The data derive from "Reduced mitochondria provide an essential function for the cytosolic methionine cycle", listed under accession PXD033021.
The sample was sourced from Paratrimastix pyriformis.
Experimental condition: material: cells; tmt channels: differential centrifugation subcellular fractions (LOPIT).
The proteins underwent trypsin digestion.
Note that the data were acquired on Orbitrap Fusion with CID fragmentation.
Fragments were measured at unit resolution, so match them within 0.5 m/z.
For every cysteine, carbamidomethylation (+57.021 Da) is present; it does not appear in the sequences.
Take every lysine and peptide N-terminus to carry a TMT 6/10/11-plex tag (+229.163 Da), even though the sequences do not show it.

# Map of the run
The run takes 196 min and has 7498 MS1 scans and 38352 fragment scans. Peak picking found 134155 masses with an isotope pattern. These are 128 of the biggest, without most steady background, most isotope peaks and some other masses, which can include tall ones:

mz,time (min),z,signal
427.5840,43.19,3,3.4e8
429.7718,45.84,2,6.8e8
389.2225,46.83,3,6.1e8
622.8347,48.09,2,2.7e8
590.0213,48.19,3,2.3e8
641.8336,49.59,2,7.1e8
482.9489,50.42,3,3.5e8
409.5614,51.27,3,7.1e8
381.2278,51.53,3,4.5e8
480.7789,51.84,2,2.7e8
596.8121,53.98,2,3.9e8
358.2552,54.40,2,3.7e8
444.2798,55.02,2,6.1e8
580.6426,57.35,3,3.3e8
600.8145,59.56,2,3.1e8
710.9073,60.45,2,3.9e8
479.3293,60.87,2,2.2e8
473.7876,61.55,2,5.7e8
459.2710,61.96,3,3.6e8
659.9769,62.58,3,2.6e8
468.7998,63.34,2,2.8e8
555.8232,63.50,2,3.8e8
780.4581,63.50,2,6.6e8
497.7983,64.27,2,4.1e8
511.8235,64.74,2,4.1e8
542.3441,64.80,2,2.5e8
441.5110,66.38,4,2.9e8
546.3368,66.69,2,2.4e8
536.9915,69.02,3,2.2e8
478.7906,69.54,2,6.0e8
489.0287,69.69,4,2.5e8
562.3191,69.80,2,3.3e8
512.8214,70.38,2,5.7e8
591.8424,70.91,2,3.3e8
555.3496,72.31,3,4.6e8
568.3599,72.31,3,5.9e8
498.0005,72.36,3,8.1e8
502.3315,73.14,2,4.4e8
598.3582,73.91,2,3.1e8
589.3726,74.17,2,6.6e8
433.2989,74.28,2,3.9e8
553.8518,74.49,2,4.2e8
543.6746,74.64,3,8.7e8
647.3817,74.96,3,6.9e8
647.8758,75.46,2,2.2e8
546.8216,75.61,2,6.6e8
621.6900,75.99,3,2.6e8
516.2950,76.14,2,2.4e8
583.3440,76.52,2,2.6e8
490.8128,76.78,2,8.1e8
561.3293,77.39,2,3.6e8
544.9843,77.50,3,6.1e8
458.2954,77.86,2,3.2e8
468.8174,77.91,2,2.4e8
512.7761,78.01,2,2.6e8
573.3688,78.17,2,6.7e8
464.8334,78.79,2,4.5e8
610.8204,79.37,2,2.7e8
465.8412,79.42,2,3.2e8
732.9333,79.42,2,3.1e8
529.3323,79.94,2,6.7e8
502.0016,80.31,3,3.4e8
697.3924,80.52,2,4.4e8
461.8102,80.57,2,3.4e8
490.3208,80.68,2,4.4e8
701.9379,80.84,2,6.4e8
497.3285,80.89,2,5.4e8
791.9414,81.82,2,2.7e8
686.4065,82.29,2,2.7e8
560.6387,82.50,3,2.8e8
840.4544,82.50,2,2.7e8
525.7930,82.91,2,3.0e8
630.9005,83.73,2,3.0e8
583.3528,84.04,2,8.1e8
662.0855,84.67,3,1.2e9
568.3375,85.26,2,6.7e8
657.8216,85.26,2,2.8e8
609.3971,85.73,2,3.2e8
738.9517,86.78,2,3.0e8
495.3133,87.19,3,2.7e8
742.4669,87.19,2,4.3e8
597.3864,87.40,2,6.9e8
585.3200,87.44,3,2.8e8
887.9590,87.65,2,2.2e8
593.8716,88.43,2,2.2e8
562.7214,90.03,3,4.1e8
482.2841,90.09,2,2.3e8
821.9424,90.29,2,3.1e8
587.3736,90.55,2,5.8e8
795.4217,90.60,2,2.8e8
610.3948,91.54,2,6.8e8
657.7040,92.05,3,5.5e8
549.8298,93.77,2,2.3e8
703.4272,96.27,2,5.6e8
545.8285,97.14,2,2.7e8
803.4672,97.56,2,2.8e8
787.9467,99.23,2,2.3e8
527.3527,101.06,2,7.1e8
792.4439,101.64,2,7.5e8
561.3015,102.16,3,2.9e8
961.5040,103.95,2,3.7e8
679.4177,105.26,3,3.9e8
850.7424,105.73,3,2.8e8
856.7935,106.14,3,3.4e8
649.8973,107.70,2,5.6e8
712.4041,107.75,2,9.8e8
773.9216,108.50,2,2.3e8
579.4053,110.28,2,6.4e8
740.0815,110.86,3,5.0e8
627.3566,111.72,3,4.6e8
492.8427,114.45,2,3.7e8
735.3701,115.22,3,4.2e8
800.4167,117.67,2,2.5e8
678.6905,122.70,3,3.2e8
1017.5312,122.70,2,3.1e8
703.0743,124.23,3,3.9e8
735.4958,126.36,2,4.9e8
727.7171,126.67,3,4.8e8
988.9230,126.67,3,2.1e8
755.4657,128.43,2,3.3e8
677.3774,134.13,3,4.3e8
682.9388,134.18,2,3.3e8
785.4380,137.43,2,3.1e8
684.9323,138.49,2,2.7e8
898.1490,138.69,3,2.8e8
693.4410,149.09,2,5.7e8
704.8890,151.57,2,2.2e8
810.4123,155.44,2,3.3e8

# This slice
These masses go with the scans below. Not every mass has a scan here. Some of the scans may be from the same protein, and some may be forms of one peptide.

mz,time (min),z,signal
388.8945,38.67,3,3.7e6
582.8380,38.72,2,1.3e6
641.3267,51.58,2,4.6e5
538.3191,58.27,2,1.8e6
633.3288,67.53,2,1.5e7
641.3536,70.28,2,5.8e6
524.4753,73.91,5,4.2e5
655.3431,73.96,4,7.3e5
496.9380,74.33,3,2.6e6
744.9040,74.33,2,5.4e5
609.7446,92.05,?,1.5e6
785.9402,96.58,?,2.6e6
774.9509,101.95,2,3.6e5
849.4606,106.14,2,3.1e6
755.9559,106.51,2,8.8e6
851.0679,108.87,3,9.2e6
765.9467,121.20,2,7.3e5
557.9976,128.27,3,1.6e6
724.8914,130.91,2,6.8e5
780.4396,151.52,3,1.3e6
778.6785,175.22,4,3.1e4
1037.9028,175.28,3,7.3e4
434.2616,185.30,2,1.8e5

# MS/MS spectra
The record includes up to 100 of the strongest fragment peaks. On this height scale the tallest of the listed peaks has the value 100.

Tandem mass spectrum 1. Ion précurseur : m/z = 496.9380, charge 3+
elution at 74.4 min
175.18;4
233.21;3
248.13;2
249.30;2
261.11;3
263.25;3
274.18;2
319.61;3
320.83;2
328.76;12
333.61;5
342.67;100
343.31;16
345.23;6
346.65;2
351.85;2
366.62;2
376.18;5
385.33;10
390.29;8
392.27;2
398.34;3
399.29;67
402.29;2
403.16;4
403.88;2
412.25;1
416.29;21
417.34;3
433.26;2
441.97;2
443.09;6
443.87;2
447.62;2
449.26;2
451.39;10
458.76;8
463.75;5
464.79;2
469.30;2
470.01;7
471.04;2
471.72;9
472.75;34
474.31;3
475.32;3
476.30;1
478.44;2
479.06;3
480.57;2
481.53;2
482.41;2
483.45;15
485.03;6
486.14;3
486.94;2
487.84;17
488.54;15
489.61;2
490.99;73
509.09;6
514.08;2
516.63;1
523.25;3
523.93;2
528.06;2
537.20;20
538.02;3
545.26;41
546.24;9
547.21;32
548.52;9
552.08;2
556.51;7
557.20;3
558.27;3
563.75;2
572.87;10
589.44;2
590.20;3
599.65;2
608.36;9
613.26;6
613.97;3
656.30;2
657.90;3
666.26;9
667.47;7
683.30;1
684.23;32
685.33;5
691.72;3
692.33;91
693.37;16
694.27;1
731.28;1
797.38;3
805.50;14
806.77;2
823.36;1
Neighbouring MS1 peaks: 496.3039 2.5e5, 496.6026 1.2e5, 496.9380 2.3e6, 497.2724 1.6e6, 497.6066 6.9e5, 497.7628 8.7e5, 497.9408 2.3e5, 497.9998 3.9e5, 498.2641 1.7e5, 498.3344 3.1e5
Call: TTDHLFEAAVR - secure, 99%
Explained peaks: 175.18 is y1; 345.23 is y3; 416.29 is y4; 545.26 is y5; 692.33 is y6; 346.65 is y6^2+; 805.50 is y7; 403.16 is y7^2+; 471.72 is y8^2+; 547.21 is b3; 684.23 is b4; 342.67 is b4^2+; 797.38 is b5; 399.29 is b5^2+; 472.75 is b6^2+; 537.20 is b7^2+; 572.87 is b8^2+; 608.36 is b9^2+; 666.26 is b4-H2O; 390.29 is b5-H2O^2+; 490.99 is precursor-H2O^3+; 417.34 is y4 13C; 546.24 is y5 13C; 685.33 is b4 13C; 693.37 is y6 13C

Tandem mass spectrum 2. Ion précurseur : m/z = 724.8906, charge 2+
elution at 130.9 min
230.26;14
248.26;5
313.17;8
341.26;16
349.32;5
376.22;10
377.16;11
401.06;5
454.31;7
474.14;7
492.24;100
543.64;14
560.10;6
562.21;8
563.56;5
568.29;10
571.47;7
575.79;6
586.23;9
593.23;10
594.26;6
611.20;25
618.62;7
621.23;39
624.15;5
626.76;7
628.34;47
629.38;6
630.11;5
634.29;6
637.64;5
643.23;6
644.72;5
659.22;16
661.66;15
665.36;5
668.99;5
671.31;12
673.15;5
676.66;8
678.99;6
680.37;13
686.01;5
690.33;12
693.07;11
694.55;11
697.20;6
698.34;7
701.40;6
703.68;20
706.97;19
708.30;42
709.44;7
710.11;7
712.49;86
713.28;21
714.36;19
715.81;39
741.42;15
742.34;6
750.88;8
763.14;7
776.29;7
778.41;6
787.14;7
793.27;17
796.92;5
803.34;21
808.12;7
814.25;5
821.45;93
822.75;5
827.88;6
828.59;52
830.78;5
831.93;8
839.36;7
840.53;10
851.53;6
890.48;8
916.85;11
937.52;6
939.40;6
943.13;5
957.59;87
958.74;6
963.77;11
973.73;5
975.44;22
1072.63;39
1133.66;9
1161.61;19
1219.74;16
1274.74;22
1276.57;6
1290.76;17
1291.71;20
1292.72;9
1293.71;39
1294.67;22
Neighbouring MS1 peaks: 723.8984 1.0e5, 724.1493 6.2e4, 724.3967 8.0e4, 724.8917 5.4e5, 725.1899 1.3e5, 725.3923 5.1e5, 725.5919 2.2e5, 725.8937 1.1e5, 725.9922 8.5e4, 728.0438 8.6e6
Call: FDESLPGWLR - secure, 99%
Explained peaks: 628.34 is y5; 741.42 is y6; 828.59 is y7; 957.59 is y8; 1072.63 is y9; 377.16 is b1; 492.24 is b2; 621.23 is b3; 708.30 is b4; 821.45 is b5; 975.44 is b7; 1161.61 is b8; 1274.74 is b9; 690.33 is b4-H2O; 803.34 is b5-H2O; 349.32 is a1; 593.23 is a3; 680.37 is a4; 890.48 is a6; 715.81 is precursor-H2O^2+; 629.38 is y5 13C; 709.44 is b4 13C; 742.34 is y6 13C; 958.74 is y8 13C

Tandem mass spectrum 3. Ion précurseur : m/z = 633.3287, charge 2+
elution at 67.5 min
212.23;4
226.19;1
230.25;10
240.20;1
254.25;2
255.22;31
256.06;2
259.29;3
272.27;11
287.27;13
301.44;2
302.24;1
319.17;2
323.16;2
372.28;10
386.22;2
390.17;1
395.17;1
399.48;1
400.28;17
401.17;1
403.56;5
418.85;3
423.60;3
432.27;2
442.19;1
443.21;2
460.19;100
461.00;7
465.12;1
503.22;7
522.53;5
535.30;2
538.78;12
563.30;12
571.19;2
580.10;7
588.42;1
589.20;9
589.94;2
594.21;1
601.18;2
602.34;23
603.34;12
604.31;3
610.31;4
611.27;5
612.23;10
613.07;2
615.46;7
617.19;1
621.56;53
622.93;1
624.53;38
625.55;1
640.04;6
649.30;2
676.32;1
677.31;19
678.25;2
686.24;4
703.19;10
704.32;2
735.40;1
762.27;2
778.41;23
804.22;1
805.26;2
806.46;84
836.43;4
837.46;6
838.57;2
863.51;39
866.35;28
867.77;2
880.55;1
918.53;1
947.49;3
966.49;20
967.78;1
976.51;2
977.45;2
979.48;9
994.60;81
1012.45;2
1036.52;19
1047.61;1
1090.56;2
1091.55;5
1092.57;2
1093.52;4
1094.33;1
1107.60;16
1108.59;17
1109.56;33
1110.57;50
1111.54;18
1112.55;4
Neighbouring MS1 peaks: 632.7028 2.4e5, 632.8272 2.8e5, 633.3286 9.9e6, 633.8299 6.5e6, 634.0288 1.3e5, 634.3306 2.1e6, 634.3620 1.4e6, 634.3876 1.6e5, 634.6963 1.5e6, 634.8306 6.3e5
Call: GIYNEGMPR - secure, 99%
Explained peaks: 272.27 is y2; 460.19 is y4; 589.20 is y5; 703.19 is y6; 866.35 is y7; 979.48 is y8; 287.27 is b1; 400.28 is b2; 563.30 is b3; 677.31 is b4; 806.46 is b5; 863.51 is b6; 994.60 is b7; 1091.55 is b8; 386.22 is y3-NH3; 686.24 is y6-NH3; 976.51 is b7-H2O; 259.29 is a1; 372.28 is a2; 535.30 is a3; 778.41 is a5; 966.49 is a7; 624.53 is precursor-H2O^2+; 401.17 is b2 13C; 461.00 is y4 13C; 678.25 is b4 13C; 704.32 is y6 13C; 1092.57 is b8 13C

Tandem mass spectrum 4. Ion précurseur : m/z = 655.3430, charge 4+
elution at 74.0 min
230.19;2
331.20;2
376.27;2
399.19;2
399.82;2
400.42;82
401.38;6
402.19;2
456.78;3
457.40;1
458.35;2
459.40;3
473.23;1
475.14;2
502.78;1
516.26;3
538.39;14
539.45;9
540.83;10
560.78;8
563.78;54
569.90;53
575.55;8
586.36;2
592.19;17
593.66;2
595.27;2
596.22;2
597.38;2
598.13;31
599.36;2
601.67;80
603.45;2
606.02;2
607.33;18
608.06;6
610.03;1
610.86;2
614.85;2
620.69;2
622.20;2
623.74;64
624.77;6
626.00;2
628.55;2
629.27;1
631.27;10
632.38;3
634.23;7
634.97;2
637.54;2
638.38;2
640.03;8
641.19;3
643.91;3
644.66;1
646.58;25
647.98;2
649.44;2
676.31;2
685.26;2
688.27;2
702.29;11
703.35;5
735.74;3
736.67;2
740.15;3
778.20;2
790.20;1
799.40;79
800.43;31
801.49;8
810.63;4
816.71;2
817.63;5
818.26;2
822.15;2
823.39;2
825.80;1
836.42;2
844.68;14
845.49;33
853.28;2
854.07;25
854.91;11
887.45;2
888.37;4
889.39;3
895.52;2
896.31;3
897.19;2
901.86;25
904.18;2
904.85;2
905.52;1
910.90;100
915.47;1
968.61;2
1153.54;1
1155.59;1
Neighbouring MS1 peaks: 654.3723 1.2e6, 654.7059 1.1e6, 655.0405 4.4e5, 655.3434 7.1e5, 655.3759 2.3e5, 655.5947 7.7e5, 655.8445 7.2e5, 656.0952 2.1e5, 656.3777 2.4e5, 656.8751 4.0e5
Call: HLQAVHPHPEEDSLPADDIIR - probable, 95%
Explained peaks: 516.26 is y4; 631.27 is y5; 702.29 is y6; 799.40 is y7; 400.42 is y7^2+; 456.78 is y8^2+; 575.55 is b8^2+; 623.74 is b9^2+; 810.63 is b12^2+; 540.83 is b12^3+; 854.07 is b13^2+; 569.90 is b13^3+; 910.90 is b14^2+; 607.33 is b14^3+; 685.26 is y6-NH3; 895.52 is y8-NH3; 901.86 is b14-NH3^2+ or b14-H2O^2+; 632.38 is y5 13C; 703.35 is y6 13C; 800.43 is y7 13C

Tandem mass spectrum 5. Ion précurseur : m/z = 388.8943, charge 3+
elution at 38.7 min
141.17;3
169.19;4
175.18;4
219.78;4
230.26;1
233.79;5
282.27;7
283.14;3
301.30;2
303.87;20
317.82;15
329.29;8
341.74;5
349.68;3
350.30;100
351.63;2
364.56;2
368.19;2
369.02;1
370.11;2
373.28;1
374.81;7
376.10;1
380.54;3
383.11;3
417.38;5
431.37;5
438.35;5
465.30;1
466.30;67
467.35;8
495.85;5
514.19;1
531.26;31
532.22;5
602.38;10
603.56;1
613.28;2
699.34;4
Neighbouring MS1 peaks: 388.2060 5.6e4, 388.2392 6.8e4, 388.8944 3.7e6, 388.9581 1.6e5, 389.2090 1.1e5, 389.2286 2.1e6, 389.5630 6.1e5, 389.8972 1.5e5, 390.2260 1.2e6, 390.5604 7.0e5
Call: VHPANIER - secure, 99%
Explained peaks: 175.18 is y1; 417.38 is y3; 531.26 is y4; 602.38 is y5; 699.34 is y6; 350.30 is y6^2+; 329.29 is b1; 466.30 is b2; 233.79 is b2^2+; 282.27 is b3^2+; 317.82 is b4^2+; 374.81 is b5^2+; 431.37 is b6^2+; 495.85 is b7^2+; 438.35 is a2; 467.35 is b2 13C; 532.22 is y4 13C; 603.56 is y5 13C

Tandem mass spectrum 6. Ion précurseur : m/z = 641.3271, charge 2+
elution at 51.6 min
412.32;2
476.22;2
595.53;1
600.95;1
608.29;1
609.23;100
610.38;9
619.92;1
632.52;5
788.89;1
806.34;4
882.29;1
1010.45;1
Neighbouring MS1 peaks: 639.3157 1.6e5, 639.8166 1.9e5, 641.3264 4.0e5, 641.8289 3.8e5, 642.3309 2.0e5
Compared with scan 3, the neutral mass is about 16.00 Da heavier. The peaks in common include scan 3's b5. Moved by the same mass: that scan's b7 to 1010.45, y4 to 476.22.
Call: GIYNEGM(+15.99)PR - probable, 90%
Explained peaks: 476.22 is y4; 806.34 is b5; 1010.45 is b7; 632.52 is precursor-H2O^2+

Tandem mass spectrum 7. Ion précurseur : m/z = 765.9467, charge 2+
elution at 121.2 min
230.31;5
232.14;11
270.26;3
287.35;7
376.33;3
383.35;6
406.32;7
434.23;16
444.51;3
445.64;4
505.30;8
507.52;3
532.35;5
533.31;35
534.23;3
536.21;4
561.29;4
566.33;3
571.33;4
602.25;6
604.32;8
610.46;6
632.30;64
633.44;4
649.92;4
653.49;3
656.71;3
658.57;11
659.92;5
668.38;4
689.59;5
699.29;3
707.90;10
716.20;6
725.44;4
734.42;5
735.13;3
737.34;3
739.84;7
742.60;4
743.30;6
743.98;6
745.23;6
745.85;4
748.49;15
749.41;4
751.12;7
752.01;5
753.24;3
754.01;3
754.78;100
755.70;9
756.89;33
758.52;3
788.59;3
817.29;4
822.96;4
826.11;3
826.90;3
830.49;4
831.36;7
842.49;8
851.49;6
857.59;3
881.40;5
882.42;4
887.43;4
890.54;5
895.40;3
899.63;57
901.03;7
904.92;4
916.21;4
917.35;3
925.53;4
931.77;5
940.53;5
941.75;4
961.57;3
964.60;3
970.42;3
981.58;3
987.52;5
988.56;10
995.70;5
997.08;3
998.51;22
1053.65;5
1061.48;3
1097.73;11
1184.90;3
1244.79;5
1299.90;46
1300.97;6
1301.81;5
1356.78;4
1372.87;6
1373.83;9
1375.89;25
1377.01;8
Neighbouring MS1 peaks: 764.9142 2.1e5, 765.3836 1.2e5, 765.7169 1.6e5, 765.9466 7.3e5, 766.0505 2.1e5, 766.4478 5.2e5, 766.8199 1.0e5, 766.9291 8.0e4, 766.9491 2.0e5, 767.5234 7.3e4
Call: GFVVPIQTLDGR - secure, 99%
Explained peaks: 232.14 is y2; 561.29 is y5; 899.63 is y8; 998.51 is y9; 1097.73 is y10; 1244.79 is y11; 434.23 is b2; 533.31 is b3; 632.30 is b4; 842.49 is b6; 1299.90 is b10; 1356.78 is b11; 881.40 is y8-H2O; 981.58 is y9-NH3; 1053.65 is b8-H2O; 406.32 is a2; 505.30 is a3; 604.32 is a4; 756.89 is precursor-H2O^2+; 534.23 is b3 13C; 633.44 is b4 13C; 1300.97 is b10 13C

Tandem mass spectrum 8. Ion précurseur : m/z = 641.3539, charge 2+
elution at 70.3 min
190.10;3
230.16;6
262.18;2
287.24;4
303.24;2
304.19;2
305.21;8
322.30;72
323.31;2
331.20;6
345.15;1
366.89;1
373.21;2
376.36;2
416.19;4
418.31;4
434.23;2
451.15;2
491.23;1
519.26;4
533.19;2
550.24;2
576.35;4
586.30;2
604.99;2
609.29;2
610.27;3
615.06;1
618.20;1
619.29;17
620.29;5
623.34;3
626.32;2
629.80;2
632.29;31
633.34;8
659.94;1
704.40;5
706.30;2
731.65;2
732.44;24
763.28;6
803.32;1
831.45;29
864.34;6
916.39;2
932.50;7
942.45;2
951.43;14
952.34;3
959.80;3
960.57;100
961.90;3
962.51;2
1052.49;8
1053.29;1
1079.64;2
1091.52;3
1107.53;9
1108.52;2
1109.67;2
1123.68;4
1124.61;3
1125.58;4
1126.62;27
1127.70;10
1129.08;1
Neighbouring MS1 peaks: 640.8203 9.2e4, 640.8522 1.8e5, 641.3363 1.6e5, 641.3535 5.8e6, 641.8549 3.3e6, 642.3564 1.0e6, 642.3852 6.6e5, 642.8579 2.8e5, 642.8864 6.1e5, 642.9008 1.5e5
Call: TSTGGVVEFR - secure, 99%
Explained peaks: 322.30 is y2; 451.15 is y3; 550.24 is y4; 706.30 is y6; 763.28 is y7; 864.34 is y8; 951.43 is y9; 331.20 is b1; 418.31 is b2; 519.26 is b3; 576.35 is b4; 732.44 is b6; 831.45 is b7; 960.57 is b8; 1107.53 is b9; 305.21 is y2-NH3; 942.45 is b8-H2O; 303.24 is a1; 704.40 is a6; 932.50 is a8; 632.29 is precursor-H2O^2+; 952.34 is y9 13C; 1108.52 is b9 13C

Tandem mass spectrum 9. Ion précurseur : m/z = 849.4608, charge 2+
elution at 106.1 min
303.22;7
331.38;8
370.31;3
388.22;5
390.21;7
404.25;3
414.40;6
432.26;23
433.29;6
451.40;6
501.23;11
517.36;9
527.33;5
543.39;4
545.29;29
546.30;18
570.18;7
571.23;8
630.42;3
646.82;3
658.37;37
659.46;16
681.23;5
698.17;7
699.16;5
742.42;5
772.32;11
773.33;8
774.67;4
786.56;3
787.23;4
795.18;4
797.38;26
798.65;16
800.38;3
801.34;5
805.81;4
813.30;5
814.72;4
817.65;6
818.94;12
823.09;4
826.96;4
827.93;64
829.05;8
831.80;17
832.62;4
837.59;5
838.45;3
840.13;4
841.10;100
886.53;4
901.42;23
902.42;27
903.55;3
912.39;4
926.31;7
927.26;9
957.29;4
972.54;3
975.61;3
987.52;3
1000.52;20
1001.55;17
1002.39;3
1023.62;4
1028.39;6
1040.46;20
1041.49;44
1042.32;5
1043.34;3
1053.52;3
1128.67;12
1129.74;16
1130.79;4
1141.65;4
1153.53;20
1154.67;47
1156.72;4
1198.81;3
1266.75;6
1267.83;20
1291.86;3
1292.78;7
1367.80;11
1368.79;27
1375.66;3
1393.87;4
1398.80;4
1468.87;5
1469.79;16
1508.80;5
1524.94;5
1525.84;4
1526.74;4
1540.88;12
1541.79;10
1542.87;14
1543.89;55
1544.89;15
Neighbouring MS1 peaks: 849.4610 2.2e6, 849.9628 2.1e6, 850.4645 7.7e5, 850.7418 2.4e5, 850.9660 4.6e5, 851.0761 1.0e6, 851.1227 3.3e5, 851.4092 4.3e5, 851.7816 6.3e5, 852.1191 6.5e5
Call: TTIINEVQYTMR - secure, 99%
Explained peaks: 570.18 is y4; 698.17 is y5; 797.38 is y6; 926.31 is y7; 1040.46 is y8; 1153.53 is y9; 1266.75 is y10; 1367.80 is y11; 432.26 is b2; 545.29 is b3; 658.37 is b4; 772.32 is b5; 901.42 is b6; 1000.52 is b7; 1128.67 is b8; 681.23 is y5-NH3; 527.33 is b3-H2O; 1375.66 is b10-NH3; 303.22 is a1; 404.25 is a2; 517.36 is a3; 630.42 is a4; 972.54 is a7; 433.29 is b2 13C; 659.46 is b4 13C

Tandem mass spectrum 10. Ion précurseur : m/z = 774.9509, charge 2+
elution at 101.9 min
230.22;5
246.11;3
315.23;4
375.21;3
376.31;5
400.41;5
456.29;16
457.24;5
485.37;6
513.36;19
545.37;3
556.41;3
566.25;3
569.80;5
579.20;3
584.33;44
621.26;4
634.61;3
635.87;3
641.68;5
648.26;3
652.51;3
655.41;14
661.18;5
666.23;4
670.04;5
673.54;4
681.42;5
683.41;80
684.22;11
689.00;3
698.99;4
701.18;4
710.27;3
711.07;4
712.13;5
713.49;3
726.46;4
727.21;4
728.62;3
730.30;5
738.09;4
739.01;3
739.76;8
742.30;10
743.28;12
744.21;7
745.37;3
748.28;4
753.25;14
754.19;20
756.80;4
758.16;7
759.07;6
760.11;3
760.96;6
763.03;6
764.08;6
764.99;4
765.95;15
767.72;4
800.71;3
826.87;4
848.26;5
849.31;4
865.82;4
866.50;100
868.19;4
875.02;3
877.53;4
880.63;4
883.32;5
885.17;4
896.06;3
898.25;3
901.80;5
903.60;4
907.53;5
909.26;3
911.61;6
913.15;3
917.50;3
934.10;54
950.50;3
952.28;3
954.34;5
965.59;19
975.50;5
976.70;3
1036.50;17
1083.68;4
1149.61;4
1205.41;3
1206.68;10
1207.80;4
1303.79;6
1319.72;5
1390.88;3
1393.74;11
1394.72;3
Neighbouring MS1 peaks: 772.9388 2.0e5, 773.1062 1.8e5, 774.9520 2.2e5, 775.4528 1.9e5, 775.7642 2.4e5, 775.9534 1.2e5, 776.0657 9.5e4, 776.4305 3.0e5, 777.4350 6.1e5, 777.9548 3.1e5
Call: LGLAVPPAPEEAR - secure, 99%
Explained peaks: 246.11 is y2; 375.21 is y3; 866.50 is y8; 965.59 is y9; 1036.50 is y10; 1149.61 is y11; 1206.68 is y12; 400.41 is b2; 513.36 is b3; 584.33 is b4; 683.41 is b5; 877.53 is b7; 1303.79 is b11; 315.23 is a1; 485.37 is a3; 556.41 is a4; 655.41 is a5 or y6-NH3; 765.95 is precursor-H2O^2+; 684.22 is b5 13C; 1207.80 is y12 13C

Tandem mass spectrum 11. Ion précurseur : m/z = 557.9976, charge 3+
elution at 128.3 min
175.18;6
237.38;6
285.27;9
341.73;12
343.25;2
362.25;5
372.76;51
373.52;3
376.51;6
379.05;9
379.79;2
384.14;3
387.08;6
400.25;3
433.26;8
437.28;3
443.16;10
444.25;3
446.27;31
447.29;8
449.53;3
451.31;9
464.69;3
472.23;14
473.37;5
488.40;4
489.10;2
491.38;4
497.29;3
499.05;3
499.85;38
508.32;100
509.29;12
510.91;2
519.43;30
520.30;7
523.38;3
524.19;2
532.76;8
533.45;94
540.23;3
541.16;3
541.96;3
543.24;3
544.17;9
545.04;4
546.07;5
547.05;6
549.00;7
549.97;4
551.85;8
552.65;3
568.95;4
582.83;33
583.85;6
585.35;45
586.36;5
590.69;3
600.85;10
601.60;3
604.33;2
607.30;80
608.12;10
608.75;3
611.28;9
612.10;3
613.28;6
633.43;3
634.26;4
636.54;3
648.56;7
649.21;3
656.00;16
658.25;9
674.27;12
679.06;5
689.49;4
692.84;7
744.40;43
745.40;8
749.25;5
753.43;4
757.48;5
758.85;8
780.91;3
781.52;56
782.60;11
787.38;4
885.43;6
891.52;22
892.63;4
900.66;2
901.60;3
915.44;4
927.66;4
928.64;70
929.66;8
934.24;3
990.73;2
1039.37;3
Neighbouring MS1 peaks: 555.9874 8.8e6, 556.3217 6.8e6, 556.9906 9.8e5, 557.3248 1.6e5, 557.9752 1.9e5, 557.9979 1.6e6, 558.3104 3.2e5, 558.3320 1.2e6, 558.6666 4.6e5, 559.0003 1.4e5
Call: LELPVFHVGYLR - secure, 99%
Explained peaks: 175.18 is y1; 451.31 is y3; 508.32 is y4; 607.30 is y5; 744.40 is y6; 372.76 is y6^2+; 891.52 is y7; 446.27 is y7^2+; 544.17 is y9^2+; 600.85 is y10^2+; 343.25 is b1; 472.23 is b2; 585.35 is b3; 341.73 is b4^2+; 781.52 is b5; 928.64 is b6; 533.45 is b7^2+; 582.83 is b8^2+; 611.28 is b9^2+; 433.26 is y3-H2O; 473.37 is b2 13C; 509.29 is y4 13C; 586.36 is b3 13C; 608.12 is y5 13C; 745.40 is y6 13C; 782.60 is b5 13C; 892.63 is y7 13C; 929.66 is b6 13C

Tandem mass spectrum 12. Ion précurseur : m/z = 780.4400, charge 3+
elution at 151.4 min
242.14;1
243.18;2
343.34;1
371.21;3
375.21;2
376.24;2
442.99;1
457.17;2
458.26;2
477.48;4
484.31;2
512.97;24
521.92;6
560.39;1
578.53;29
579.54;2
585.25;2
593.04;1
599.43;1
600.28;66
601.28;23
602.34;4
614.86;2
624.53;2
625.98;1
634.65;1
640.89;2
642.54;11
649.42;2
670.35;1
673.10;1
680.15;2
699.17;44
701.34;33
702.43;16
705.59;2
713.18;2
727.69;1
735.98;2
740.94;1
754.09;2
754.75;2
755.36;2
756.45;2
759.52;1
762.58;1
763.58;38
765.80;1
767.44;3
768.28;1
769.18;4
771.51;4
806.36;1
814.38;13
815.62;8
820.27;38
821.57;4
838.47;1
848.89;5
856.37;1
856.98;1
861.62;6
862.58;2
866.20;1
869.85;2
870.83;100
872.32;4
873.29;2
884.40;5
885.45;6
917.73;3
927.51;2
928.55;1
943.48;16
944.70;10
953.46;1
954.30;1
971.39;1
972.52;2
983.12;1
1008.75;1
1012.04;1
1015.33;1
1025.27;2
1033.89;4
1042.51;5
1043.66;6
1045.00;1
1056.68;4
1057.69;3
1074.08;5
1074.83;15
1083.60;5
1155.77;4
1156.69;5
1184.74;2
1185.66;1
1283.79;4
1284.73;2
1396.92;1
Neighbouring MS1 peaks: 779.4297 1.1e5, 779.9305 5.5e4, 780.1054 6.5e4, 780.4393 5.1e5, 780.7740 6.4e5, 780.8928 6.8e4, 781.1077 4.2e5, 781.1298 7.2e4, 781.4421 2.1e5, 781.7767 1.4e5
Call: LDPDTLSALQLEITPQTVR - secure, 99%
Explained peaks: 600.28 is y5; 701.34 is y6; 814.38 is y7; 943.48 is y8; 1056.68 is y9; 1184.74 is y10; 884.40 is b6; 1042.51 is b8; 578.53 is b9^2+; 1283.79 is b10; 642.54 is b10^2+; 699.17 is b11^2+; 763.58 is b12^2+; 820.27 is b13^2+; 870.83 is b14^2+; 861.62 is b14-H2O^2+; 1074.08 is b18-H2O^2+; 601.28 is y5 13C; 702.43 is y6 13C; 1057.69 is y9 13C; 1185.66 is y10 13C; 1284.73 is b10 13C

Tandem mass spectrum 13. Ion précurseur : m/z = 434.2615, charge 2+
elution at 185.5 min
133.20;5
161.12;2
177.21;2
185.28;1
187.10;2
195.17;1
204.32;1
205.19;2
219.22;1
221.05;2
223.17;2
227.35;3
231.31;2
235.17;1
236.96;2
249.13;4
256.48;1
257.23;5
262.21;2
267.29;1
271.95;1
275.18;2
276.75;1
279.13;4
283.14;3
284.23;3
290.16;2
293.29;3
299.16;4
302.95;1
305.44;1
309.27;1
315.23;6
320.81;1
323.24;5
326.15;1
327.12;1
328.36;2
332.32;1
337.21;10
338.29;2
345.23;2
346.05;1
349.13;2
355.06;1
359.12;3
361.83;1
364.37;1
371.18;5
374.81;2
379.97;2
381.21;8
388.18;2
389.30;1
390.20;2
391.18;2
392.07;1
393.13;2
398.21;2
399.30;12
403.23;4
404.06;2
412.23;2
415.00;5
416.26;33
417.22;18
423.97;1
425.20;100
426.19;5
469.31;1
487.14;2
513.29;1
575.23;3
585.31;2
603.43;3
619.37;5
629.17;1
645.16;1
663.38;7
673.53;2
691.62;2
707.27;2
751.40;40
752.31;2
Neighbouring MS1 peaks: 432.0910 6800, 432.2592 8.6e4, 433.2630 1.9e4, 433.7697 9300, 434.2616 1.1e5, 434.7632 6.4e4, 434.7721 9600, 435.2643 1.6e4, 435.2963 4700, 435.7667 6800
Call: none found

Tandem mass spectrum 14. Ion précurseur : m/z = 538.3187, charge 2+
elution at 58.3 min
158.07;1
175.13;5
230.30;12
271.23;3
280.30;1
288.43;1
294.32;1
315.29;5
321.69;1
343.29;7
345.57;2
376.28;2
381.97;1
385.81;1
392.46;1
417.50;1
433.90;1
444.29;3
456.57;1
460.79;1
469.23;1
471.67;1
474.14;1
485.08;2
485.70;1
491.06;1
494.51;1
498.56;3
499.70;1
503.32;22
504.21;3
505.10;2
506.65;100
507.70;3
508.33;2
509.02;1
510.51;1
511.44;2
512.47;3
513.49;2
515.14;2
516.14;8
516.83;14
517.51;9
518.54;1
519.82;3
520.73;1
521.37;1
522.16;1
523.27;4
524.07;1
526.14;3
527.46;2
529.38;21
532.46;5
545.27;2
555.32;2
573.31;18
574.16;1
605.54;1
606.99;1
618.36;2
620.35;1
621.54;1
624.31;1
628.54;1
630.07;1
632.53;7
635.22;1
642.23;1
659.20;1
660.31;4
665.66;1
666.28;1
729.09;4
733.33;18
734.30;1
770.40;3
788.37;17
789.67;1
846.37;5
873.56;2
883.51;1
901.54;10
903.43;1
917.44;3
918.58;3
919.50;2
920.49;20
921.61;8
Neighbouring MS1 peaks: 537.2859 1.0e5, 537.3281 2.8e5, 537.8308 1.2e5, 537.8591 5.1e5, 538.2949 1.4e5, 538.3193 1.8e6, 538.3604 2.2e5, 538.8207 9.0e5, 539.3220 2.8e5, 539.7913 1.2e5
Call: ITESQLR - secure, 98%
Explained peaks: 175.13 is y1; 503.32 is y4; 733.33 is y6; 343.29 is b1; 444.29 is b2; 573.31 is b3; 660.31 is b4; 788.37 is b5; 901.54 is b6; 271.23 is y2-NH3; 770.40 is b5-H2O; 315.29 is a1; 529.38 is precursor-H2O^2+; 504.21 is y4 13C; 574.16 is b3 13C; 734.30 is y6 13C

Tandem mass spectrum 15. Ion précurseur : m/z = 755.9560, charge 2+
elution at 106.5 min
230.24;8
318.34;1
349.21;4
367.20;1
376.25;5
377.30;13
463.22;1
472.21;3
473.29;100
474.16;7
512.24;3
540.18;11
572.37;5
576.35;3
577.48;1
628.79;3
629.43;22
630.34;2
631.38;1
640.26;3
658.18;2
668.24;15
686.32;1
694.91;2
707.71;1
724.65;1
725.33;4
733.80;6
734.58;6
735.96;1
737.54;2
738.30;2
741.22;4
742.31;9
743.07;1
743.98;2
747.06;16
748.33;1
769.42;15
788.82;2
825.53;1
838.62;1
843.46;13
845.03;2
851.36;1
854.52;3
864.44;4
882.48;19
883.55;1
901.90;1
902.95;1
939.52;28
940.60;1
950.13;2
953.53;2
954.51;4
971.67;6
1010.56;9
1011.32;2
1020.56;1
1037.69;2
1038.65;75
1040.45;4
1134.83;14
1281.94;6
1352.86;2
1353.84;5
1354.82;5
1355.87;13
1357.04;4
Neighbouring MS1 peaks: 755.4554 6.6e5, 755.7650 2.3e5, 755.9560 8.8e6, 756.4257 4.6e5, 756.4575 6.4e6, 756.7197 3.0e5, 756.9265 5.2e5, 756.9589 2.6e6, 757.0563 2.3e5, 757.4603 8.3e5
Call: FYQTLGVPK - secure, 99%
Explained peaks: 376.25 is y1; 473.29 is y2; 572.37 is y3; 629.43 is y4; 742.31 is y5; 843.46 is y6; 971.67 is y7; 1134.83 is y8; 377.30 is b1; 540.18 is b2; 668.24 is b3; 769.42 is b4; 882.48 is b5; 939.52 is b6; 1038.65 is b7; 725.33 is y5-NH3; 953.53 is y7-H2O; 954.51 is y7-NH3; 864.44 is b5-H2O; 349.21 is a1; 512.24 is a2; 640.26 is a3; 854.52 is a5; 1010.56 is a7; 747.06 is precursor-H2O^2+; 474.16 is y2 13C; 630.34 is y4 13C; 883.55 is b5 13C; 940.60 is b6 13C

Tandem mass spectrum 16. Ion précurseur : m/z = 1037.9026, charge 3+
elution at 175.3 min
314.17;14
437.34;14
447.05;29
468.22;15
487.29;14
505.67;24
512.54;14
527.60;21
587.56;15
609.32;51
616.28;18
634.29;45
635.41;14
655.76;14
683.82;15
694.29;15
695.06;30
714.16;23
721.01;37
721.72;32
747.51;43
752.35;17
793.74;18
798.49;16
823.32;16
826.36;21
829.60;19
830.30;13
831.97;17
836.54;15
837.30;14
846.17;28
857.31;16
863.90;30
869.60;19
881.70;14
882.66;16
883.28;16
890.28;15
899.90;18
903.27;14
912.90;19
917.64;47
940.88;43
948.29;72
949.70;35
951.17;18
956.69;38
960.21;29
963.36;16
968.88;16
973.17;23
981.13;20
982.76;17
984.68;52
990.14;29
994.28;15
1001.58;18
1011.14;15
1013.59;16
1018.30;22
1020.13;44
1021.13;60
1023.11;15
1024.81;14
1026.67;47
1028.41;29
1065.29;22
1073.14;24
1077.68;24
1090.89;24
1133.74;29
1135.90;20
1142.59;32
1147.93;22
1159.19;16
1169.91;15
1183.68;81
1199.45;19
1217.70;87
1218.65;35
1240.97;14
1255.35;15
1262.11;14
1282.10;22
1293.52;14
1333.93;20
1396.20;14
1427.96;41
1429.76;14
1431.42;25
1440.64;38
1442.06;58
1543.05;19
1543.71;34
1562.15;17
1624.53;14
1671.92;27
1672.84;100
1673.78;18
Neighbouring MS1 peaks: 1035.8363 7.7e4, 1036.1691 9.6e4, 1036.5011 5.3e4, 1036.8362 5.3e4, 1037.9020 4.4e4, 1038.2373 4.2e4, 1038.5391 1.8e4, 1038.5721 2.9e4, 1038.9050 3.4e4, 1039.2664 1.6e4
Call: IVFAGEGDQAPDLEPGDVIIVLEEK - secure, 99%
Explained peaks: 634.29 is y3; 747.51 is y4; 1440.64 is y11; 721.01 is y11^2+; 899.90 is y14^2+; 948.29 is y15^2+; 1262.11 is y22^2+; 1217.70 is b10; 1429.76 is b12; 1671.92 is b14; 836.54 is b14^2+; 487.29 is y2-H2O; 616.28 is y3-H2O; 1133.74 is y19^2+ or b20^2+; 635.41 is y3 13C; 1218.65 is b10 13C

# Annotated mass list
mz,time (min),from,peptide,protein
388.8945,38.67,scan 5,VHPANIER,DNA-directed RNA polymerase subunit (A0ABQ8UWU1)
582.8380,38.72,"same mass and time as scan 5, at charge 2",VHPANIER,DNA-directed RNA polymerase subunit (A0ABQ8UWU1)
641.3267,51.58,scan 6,GIYNEGM(+15.99)PR,DnaJ subfamily A member 2 (A0ABQ8UVP4)
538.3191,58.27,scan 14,ITESQLR,DNA-directed RNA polymerase subunit (A0ABQ8UWU1)
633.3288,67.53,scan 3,GIYNEGMPR,DnaJ subfamily A member 2 (A0ABQ8UVP4)
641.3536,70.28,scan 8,TSTGGVVEFR,DNA-directed RNA polymerase subunit (A0ABQ8UWU1)
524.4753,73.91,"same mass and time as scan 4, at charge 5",HLQAVHPHPEEDSLPADDIIR,DNA-directed RNA polymerase subunit (A0ABQ8UWU1)
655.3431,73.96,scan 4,HLQAVHPHPEEDSLPADDIIR,DNA-directed RNA polymerase subunit (A0ABQ8UWU1)
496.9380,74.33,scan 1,TTDHLFEAAVR,DNA-directed RNA polymerase subunit (A0ABQ8UWU1)
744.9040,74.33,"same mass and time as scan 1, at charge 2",TTDHLFEAAVR,DNA-directed RNA polymerase subunit (A0ABQ8UWU1)
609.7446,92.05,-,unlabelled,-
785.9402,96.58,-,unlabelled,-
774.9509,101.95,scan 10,LGLAVPPAPEEAR,SNF2 N-terminal domain-containing protein (A0ABQ8UGS4)
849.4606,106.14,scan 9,TTIINEVQYTMR,DNA-directed RNA polymerase subunit (A0ABQ8UWU1)
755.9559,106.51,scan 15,FYQTLGVPK,DnaJ subfamily A member 2 (A0ABQ8UVP4)
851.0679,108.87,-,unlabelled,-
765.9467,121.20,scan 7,GFVVPIQTLDGR,DnaJ subfamily A member 2 (A0ABQ8UVP4)
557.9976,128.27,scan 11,LELPVFHVGYLR,DNA-directed RNA polymerase subunit (A0ABQ8UWU1)
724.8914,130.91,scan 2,FDESLPGWLR,SNF2 N-terminal domain-containing protein (A0ABQ8UGS4)
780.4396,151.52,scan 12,LDPDTLSALQLEITPQTVR,DNA-directed RNA polymerase subunit (A0ABQ8UWU1)
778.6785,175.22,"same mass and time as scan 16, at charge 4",IVFAGEGDQAPDLEPGDVIIVLEEK,DnaJ subfamily A member 2 (A0ABQ8UVP4)
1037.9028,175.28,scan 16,IVFAGEGDQAPDLEPGDVIIVLEEK,DnaJ subfamily A member 2 (A0ABQ8UVP4)
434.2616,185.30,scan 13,unlabelled,-

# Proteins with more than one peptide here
- Scans 1, 4, 5, 8, 9, 11, 12 and 14: 8 peptides of DNA-directed RNA polymerase subunit (PAPYR_1199, A0ABQ8UWU1). These scans cover residues 81-92, 386-393, 907-916, 942-962, 1064-1070, 1190-1208, 1325-1336 and 1384-1394 of its 1470 residues.
- Scans 2 and 10: 2 peptides of SNF2 N-terminal domain-containing protein (PAPYR_5835, A0ABQ8UGS4). These scans cover residues 261-273 and 733-742 of its 1322 residues.
- Scans 3, 6, 7, 15 and 16: 4 peptides of DnaJ subfamily A member 2 (PAPYR_431, A0ABQ8UVP4). These scans cover residues 15-23, 240-264, 290-301 and 320-328 of its 416 residues.